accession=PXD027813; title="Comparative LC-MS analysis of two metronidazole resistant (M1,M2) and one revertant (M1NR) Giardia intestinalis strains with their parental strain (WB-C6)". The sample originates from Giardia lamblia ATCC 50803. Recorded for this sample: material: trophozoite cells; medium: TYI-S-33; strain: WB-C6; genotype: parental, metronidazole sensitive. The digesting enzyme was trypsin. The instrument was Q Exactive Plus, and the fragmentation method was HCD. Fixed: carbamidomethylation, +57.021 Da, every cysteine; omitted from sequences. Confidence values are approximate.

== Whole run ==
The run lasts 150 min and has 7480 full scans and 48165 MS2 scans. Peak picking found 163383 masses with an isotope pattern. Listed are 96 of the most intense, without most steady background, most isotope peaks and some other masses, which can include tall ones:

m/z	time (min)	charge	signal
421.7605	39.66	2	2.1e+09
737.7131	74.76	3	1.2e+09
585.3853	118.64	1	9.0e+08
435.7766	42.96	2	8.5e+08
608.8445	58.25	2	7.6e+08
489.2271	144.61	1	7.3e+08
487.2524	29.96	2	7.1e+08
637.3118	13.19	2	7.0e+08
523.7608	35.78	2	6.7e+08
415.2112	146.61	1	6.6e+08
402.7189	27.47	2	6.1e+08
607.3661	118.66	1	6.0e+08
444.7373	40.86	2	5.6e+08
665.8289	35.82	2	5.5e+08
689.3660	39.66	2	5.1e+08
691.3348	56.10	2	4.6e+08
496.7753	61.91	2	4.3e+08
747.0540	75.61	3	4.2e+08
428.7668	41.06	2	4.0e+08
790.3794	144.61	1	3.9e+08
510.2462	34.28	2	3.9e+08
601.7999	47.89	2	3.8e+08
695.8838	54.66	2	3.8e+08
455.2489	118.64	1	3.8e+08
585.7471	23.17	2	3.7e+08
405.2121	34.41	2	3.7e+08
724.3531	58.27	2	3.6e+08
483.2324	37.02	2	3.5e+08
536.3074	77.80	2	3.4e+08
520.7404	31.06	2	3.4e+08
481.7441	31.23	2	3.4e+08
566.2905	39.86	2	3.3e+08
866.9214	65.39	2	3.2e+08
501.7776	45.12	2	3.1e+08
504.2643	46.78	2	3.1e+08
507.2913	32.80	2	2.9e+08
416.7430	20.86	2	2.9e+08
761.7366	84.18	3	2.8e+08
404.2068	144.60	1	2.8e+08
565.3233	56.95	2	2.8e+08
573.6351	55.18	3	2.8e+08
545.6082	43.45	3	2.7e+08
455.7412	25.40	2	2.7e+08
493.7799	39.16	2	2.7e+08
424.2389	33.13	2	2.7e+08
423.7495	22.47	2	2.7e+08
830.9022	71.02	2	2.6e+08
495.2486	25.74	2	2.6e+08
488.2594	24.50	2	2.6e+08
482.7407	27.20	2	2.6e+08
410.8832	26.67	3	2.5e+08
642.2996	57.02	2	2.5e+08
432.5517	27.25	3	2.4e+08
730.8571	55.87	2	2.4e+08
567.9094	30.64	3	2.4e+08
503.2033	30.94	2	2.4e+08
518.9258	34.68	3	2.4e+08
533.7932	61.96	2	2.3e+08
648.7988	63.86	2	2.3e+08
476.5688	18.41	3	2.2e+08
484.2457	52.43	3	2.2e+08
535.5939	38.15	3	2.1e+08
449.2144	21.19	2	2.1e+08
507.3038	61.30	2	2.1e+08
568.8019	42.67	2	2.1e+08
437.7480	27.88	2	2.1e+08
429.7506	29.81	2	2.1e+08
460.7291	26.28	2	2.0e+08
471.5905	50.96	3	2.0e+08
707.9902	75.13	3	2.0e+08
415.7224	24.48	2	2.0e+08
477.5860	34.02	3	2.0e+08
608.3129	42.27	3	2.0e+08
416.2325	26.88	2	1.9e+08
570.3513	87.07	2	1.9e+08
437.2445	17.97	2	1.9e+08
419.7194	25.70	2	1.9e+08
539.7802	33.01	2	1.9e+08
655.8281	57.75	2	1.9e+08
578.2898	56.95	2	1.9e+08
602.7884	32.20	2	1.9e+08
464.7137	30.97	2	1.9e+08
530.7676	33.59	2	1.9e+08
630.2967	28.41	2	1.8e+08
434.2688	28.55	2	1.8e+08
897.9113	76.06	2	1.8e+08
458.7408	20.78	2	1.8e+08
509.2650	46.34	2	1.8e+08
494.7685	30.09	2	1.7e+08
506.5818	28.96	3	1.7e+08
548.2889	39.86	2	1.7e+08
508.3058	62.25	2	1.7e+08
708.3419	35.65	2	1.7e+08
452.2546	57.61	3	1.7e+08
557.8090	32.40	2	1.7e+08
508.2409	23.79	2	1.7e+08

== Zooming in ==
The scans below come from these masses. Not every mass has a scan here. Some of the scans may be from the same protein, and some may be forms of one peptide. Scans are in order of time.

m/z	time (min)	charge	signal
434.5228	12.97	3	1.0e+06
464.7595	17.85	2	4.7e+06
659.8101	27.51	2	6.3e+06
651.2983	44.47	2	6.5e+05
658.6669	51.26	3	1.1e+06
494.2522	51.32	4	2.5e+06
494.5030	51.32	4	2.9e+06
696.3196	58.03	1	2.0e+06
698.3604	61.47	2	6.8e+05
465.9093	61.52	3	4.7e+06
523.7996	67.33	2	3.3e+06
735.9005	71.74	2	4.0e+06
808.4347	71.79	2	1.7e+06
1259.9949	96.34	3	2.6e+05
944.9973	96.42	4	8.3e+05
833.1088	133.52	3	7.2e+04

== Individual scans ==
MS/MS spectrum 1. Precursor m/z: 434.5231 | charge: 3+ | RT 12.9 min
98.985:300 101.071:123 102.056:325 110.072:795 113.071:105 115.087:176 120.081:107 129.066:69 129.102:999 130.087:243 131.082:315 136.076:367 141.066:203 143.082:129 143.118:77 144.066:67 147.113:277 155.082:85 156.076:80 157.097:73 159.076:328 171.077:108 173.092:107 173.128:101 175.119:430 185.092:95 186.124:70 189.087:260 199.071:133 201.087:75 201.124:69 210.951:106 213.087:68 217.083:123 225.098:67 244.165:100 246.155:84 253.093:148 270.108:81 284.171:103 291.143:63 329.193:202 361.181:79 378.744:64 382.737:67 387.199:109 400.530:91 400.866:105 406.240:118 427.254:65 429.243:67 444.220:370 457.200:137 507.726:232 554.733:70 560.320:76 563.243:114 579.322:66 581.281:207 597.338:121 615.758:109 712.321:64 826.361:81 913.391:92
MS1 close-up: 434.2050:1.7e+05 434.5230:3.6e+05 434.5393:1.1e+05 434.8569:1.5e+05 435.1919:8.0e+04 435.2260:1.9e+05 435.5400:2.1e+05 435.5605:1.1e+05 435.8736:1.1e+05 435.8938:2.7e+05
Sequences that fit: {"ASETSNMHGPDR": "almost certain"}
From: AP complex subunit beta (GL50803_0021423, A8B9U8)
Identified fragments:
102.056	imm E
110.072	imm H
131.082	a2
141.066	b2-H2O
159.076	b2
175.119	y1
270.108	b3-H2O
291.143	y5++
387.199	y3
444.220	y4
457.200	y8++
507.726	y9++
563.243	y10-H2O++
581.281	y5
615.758	y11++
712.321	y6
826.361	y7
913.391	y8

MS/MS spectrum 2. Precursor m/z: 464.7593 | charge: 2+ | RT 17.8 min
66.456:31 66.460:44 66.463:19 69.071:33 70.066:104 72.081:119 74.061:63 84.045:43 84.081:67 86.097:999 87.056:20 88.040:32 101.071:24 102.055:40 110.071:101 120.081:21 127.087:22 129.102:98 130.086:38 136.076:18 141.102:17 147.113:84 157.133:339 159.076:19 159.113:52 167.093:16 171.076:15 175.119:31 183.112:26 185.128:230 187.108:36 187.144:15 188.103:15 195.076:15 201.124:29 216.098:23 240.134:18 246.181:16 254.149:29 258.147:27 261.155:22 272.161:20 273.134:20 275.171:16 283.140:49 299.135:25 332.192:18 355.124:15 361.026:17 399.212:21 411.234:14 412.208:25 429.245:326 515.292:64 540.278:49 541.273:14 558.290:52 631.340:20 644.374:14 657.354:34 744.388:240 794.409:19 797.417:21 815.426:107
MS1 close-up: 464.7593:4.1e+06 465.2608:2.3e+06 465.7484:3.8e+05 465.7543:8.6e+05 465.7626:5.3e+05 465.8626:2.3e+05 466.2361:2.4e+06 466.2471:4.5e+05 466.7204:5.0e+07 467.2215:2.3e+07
Sequences that fit: {"IASVEPGQK": "almost certain"}
From: AP complex subunit beta (GL50803_0021423, A8B9U8)
Identified fragments:
70.066	imm P
72.081	imm V
84.045	imm E-H2O
84.081	imm K-NH3
86.097	imm L/I
101.071	imm Q
102.055	imm E
129.102	y1-H2O
130.086	y1-NH3
147.113	y1
157.133	a2
159.076	AS internal
159.113	SV-CO internal
185.128	b2
187.108	SV internal
254.149	b3-H2O
258.147	y2-NH3
272.161	b3
275.171	y2
283.140	PGQ internal
332.192	y3
399.212	y8-H2O++
411.234	y4-H2O
429.245	y4
540.278	y5-H2O
558.290	y5
657.354	y6
744.388	y7
797.417	y8-H2O
815.426	y8

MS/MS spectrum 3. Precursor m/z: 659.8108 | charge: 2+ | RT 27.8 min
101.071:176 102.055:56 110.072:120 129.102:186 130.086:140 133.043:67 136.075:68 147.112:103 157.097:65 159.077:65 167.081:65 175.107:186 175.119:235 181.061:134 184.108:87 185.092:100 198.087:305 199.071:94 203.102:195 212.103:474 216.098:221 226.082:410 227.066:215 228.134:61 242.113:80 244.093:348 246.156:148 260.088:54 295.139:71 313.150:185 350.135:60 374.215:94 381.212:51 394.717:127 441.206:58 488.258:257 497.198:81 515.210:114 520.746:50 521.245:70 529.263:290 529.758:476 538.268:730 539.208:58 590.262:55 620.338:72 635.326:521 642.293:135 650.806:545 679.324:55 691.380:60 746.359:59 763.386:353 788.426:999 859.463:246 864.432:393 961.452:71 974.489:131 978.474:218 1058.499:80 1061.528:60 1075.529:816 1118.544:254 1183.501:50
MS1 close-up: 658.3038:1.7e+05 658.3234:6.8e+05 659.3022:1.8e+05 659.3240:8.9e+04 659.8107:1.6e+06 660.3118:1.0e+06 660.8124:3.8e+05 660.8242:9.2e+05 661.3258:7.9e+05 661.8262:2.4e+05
Sequences that fit: {"QDPNTQFNQAR": "almost certain"}
From: AP complex subunit beta (GL50803_0021423, A8B9U8)
Identified fragments:
101.071	a1
175.119	y1
184.108	PN-CO internal
212.103	PN internal
216.098	a2
226.082	b2-H2O
227.066	b2-NH3
244.093	b2
246.156	y2
313.150	a3
374.215	y3
441.206	PNTQ internal
488.258	y4
529.263	y9-H2O++
529.758	y9-NH3++
538.268	y9++
539.208	b5-NH3
635.326	y5
650.806	p-H2O++
746.359	y6-NH3
763.386	y6
864.432	y7
961.452	y8-NH3
978.474	y8
1058.499	y9-NH3
1075.529	y9

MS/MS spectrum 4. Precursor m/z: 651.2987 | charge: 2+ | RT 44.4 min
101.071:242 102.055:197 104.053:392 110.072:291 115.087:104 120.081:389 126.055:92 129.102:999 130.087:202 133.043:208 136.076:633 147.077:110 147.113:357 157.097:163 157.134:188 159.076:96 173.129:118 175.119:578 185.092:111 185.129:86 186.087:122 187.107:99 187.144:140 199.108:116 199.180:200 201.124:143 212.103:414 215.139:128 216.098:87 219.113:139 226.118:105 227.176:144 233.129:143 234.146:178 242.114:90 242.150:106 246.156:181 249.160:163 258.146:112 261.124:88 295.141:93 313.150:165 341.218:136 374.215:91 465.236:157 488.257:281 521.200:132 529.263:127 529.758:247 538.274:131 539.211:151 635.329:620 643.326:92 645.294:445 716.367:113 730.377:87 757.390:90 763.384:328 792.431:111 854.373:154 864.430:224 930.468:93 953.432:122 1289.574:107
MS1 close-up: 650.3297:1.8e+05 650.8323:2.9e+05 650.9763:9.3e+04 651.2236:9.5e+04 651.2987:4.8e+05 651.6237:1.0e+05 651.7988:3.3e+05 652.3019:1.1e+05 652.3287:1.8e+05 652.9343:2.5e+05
Relative to scan 3, the neutral mass is about 17.02 Da lighter. The peaks in common include scan 3's y1, y2, y3, y4, y5, y6, y7 and y9++.
Sequences that fit: {"(pyro)-QDPNTQFNQAR": "almost certain"}
From: AP complex subunit beta (GL50803_0021423, A8B9U8)
Identified fragments:
101.071	imm Q
120.081	imm F
175.119	y1
246.156	y2
295.141	PNT-H2O internal
313.150	PNT internal
374.215	y3
488.257	y4
521.200	b5-H2O
529.263	y9-H2O++
529.758	y9-NH3++
538.274	y9++
539.211	b5
635.329	y5
763.384	y6
864.430	y7

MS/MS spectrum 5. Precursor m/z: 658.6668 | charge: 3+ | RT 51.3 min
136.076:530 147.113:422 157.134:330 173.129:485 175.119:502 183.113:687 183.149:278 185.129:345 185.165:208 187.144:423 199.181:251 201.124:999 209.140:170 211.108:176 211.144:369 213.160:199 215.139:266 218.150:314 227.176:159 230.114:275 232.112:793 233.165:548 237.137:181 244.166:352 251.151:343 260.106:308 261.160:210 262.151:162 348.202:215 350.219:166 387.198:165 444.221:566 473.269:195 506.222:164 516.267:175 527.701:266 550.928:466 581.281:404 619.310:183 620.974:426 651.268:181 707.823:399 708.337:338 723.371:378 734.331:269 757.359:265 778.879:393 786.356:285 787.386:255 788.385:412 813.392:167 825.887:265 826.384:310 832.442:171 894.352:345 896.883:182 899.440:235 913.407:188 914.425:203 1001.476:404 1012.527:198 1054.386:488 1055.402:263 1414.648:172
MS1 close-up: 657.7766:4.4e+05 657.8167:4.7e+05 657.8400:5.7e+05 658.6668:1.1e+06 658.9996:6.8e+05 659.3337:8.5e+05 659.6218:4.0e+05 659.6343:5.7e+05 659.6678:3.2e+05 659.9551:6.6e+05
Against scan 1, this peptide measures about 672.43 Da heavier. Recurring here: scan 1's y1, y3, y4 and y5.
Sequences that fit: {"IPIHVLASETSNMHGPDR": "almost certain"}
From: AP complex subunit beta (GL50803_0021423, A8B9U8)
Identified fragments:
175.119	y1
183.149	a2
211.144	b2
387.198	y3
444.221	y4
550.928	y15+++
581.281	y5
620.974	y17+++
707.823	y13++
757.359	y14++
825.887	y15++
826.384	y15++ isotope
1414.648	y13

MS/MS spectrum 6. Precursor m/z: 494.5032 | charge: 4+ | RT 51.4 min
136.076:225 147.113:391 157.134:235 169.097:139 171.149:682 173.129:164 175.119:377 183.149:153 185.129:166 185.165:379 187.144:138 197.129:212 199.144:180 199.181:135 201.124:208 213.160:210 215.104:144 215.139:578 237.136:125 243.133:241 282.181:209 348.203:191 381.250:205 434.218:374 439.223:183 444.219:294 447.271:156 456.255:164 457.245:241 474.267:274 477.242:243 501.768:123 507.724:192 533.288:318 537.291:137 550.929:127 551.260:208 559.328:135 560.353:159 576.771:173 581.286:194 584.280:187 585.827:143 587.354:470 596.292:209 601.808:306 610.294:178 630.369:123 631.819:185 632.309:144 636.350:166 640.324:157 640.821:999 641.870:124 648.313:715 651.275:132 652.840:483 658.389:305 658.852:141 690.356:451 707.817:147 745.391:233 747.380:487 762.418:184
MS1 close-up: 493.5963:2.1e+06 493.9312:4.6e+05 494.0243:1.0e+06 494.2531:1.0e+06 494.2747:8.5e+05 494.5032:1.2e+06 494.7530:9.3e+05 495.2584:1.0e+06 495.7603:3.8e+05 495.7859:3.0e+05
Sequences that fit: {"IPIHVLASETSNMHGPDR selected as M+1": "more likely than not"}
From: AP complex subunit beta (GL50803_0021423, A8B9U8), if the peptide is right
Identified fragments:
175.119	y1
183.149	a2
444.219	y4
507.724	y9++
550.929	y15+++
551.260	y15+++ isotope
560.353	b5
581.286	y5
651.275	y12++
707.817	y13++

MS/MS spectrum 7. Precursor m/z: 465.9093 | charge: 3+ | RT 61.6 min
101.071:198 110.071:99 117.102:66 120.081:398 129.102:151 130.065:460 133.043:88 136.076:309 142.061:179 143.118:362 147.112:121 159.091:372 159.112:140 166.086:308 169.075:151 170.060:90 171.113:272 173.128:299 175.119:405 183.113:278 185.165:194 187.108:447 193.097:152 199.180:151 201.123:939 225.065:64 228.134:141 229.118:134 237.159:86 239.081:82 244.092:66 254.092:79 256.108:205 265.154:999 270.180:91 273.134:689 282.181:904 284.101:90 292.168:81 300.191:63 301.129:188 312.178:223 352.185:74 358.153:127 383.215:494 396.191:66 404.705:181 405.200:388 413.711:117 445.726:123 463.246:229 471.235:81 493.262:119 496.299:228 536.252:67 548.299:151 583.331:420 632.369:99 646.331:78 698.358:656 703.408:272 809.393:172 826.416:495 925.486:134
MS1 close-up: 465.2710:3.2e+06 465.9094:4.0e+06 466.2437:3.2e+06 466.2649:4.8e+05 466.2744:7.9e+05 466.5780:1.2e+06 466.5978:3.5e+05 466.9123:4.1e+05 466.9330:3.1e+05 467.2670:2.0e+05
Sequences that fit: {"NWGLVQDSLAHR": "almost certain"}
From: AP complex subunit beta (GL50803_0021423, A8B9U8)
Identified fragments:
101.071	imm Q
110.071	imm H
159.091	imm W
175.119	y1
270.180	GLV internal
273.134	a2
284.101	b2-NH3
292.168	y5++
301.129	b2
312.178	y2
358.153	b3
383.215	y3
404.705	y7-H2O++
405.200	y7-NH3++
413.711	y7++
463.246	y8++
471.235	b4
496.299	y4
548.299	y10++
583.331	y5
698.358	b6
809.393	y7-NH3
826.416	y7
925.486	y8

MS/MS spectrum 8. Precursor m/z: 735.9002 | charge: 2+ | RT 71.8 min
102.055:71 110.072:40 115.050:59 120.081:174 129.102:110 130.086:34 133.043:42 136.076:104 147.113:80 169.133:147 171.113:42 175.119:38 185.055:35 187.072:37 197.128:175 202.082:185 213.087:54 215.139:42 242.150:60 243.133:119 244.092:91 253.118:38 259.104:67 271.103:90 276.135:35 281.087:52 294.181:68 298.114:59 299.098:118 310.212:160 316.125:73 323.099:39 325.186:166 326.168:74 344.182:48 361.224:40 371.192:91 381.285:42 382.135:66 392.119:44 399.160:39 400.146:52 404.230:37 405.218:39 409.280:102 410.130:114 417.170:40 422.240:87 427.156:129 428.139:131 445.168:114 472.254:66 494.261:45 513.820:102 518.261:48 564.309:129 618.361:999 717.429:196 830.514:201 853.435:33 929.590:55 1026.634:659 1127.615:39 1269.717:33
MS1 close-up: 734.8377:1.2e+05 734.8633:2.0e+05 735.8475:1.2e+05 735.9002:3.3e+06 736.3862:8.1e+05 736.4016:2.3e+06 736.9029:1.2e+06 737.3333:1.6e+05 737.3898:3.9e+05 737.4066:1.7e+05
Sequences that fit: {"SNGGEPVLVPVQFK": "almost certain"}
From: AP complex subunit beta (GL50803_0021423, A8B9U8)
Identified fragments:
102.055	imm E
115.050	GG internal
120.081	imm F
129.102	y1-H2O
130.086	y1-NH3
147.113	y1
169.133	PV-CO internal
185.055	b2-NH3
187.072	GE internal
197.128	PV internal
202.082	b2
244.092	GGE internal
259.104	b3
276.135	QF internal
294.181	y2
298.114	b4-H2O
299.098	b4-NH3
310.212	PVL internal
316.125	b4
325.186	PVQ internal
326.168	EPV internal
404.230	y3-H2O
405.218	y3-NH3
409.280	PVLV internal
417.170	a5
422.240	y3
427.156	b5-H2O
428.139	b5-NH3
445.168	b5
472.254	PVQF internal
513.820	y9++
618.361	y5
717.429	y6
830.514	y7
853.435	b9
929.590	y8
1026.634	y9
1269.717	y12

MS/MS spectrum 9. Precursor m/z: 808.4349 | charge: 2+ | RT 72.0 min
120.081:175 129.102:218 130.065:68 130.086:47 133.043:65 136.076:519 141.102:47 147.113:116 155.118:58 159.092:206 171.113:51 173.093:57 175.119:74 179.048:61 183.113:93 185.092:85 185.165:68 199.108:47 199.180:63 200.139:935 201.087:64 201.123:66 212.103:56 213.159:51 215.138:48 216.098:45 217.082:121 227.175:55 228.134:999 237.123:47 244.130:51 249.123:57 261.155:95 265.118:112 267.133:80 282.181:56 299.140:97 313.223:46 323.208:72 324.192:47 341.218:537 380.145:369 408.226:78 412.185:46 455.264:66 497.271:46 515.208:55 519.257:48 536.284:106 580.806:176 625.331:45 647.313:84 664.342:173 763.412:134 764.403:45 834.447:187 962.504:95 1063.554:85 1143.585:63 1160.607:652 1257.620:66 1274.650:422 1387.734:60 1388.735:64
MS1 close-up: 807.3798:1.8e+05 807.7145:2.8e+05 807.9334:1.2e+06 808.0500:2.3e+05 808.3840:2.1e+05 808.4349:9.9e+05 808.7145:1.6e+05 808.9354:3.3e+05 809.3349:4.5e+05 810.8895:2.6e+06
Sequences that fit: {"NLINPTQAVQQFNK selected as M+1": "almost certain"}
From: AP complex subunit beta (GL50803_0021423, A8B9U8)
Identified fragments:
120.081	imm F
129.102	y1-H2O
130.086	y1-NH3
147.113	y1
171.113	AV internal
199.108	PT internal
199.180	LI-CO internal
200.139	a2
212.103	NP internal
227.175	LI internal
228.134	b2
244.130	y2-NH3
261.155	y2
313.223	a3
323.208	b3-H2O
324.192	b3-NH3
341.218	b3
408.226	y3
455.264	b4
497.271	PTQAV internal
519.257	y4-NH3
536.284	y4
580.806	y10++
625.331	PTQAVQ internal
647.313	y5-NH3
664.342	y5
763.412	y6
834.447	y7
962.504	y8
1063.554	y9
1143.585	y10-NH3
1160.607	y10
1257.620	y11-NH3
1274.650	y11
1387.734	y12
1388.735	y12 isotope

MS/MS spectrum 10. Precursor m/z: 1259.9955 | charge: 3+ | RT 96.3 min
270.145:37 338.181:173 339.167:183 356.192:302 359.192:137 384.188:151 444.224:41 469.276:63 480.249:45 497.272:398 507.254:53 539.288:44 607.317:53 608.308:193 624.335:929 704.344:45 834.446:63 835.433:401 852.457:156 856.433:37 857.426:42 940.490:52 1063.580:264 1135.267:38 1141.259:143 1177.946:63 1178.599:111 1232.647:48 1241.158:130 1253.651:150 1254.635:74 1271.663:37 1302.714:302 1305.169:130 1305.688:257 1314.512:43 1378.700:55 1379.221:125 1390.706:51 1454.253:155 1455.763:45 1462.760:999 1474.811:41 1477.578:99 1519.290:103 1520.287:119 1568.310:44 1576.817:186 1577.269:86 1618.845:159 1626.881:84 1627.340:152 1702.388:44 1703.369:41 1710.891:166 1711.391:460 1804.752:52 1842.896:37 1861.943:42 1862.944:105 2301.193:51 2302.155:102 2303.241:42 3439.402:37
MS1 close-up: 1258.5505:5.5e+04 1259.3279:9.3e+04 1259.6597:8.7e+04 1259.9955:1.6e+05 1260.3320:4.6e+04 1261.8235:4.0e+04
Sequences that fit: {"QVQPATNLPAFGAPVTDLLSHGSATPAAPITQPPAPDK selected as M+2": "highly likely"}
From: AP complex subunit beta (GL50803_0021423, A8B9U8)
Identified fragments:
270.145	PAT internal
338.181	b3-H2O
339.167	b3-NH3
356.192	b3
359.192	y3
384.188	PATN internal
444.224	PAFGA internal
497.272	PATNL internal
507.254	b5-NH3
607.317	b6-H2O
608.308	b6-NH3
624.335	y6
834.446	b8-H2O
835.433	b8-NH3
852.457	b8
1063.580	y10
1178.599	b24-NH3++
1232.647	y25-NH3++
1241.158	y25++
1253.651	p-NH3+++
1302.714	y13
1305.169	y27++
1378.700	y28++
1454.253	y30-NH3++
1462.760	y30++
1474.811	y15
1519.290	y31++
1568.310	b32-NH3++
1576.817	b32++
1618.845	y17
1702.388	y35-NH3++
1710.891	y35++
1711.391	y35++ isotope
2302.155	b23

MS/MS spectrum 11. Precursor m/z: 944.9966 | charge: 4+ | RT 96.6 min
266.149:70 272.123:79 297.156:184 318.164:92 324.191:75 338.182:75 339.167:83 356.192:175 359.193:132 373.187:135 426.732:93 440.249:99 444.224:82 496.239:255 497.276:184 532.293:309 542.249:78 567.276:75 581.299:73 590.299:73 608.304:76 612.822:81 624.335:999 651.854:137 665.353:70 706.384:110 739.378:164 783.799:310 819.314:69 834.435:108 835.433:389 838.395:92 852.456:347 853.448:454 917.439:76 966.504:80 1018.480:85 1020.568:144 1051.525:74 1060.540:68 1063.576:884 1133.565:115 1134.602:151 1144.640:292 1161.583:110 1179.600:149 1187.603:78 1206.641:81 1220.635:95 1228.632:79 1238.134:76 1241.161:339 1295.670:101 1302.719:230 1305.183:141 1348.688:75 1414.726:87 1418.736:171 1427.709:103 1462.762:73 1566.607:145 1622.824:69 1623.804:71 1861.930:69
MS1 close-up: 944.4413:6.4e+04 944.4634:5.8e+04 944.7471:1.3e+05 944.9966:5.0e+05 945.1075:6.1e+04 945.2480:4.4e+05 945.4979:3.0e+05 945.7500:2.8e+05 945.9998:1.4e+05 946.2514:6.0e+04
Sequences that fit: {"QVQPATNLPAFGAPVTDLLSHGSATPAAPITQPPAPDK selected as M+1": "highly likely"}
From: AP complex subunit beta (GL50803_0021423, A8B9U8)
Identified fragments:
266.149	PPA internal
297.156	QPA internal
338.182	b3-H2O
339.167	b3-NH3
356.192	b3
359.193	y3
373.187	PAFG internal
440.249	PITQ internal
444.224	PAFGA internal
532.293	y10++
608.304	b6-NH3
624.335	y6
651.854	y13++
739.378	b7
835.433	b8-NH3
852.456	b8
853.448	y8
1063.576	y10
1134.602	y11
1228.632	b25-H2O++
1241.161	y25++
1295.670	b13
1302.719	y13
1305.183	y27++
1348.688	b28-NH3++
1462.762	y30++

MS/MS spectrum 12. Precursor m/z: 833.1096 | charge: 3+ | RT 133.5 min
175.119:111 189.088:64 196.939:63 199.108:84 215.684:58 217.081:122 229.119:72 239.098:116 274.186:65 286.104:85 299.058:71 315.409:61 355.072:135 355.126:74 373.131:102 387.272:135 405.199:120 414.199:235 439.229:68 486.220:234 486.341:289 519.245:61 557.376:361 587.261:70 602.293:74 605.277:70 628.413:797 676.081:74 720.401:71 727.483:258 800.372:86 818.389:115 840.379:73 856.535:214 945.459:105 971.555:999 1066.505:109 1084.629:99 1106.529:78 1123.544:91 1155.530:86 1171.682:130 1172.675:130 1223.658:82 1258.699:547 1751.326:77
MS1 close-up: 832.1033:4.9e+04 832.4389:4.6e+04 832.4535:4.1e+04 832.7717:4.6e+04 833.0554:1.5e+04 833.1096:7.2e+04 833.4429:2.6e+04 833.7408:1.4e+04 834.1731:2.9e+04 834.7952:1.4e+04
Sequences that fit: {"DTSSLTYANLGISSIDEVAAVIVR selected as M+3": "almost certain"}
From: AP complex subunit beta (GL50803_0021423, A8B9U8)
Identified fragments:
175.119	y1
189.088	a2
217.081	b2
229.119	ID internal
274.186	y2
286.104	b3-H2O
373.131	b4-H2O
387.272	y3
486.220	b5-H2O
486.341	y4
557.376	y5
587.261	b6-H2O
605.277	b6
628.413	y6
727.483	y7
856.535	y8
971.555	y9
1066.505	b10
1084.629	y10
1123.544	b11
1171.682	y11
1258.699	y12

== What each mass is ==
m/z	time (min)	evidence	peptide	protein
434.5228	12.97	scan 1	ASETSNMHGPDR	AP complex subunit beta (A8B9U8)
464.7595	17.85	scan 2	IASVEPGQK	AP complex subunit beta (A8B9U8)
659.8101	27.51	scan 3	QDPNTQFNQAR	AP complex subunit beta (A8B9U8)
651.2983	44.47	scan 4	(pyro)-QDPNTQFNQAR	AP complex subunit beta (A8B9U8)
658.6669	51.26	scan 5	IPIHVLASETSNMHGPDR	AP complex subunit beta (A8B9U8)
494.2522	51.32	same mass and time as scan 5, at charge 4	IPIHVLASETSNMHGPDR	AP complex subunit beta (A8B9U8)
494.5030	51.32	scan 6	IPIHVLASETSNMHGPDR selected as M+1 (uncertain)	AP complex subunit beta (A8B9U8), if the peptide is right
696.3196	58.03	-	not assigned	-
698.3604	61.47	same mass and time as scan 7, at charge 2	NWGLVQDSLAHR	AP complex subunit beta (A8B9U8)
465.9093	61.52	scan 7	NWGLVQDSLAHR	AP complex subunit beta (A8B9U8)
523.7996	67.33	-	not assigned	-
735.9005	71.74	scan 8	SNGGEPVLVPVQFK	AP complex subunit beta (A8B9U8)
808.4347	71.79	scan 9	NLINPTQAVQQFNK selected as M+1	AP complex subunit beta (A8B9U8)
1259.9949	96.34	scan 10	QVQPATNLPAFGAPVTDLLSHGSATPAAPITQPPAPDK selected as M+2	AP complex subunit beta (A8B9U8)
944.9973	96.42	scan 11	QVQPATNLPAFGAPVTDLLSHGSATPAAPITQPPAPDK selected as M+1	AP complex subunit beta (A8B9U8)
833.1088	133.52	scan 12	DTSSLTYANLGISSIDEVAAVIVR selected as M+3	AP complex subunit beta (A8B9U8)

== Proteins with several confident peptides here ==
- Scans 1, 2, 3, 4, 5, 7, 8, 9, 10, 11 and 12: 9 peptides of AP complex subunit beta (GL50803_0021423, A8B9U8). These scans cover residues 725-762, 920-953 and 987-1054 of its 1132 residues. Scan 6 may belong here too.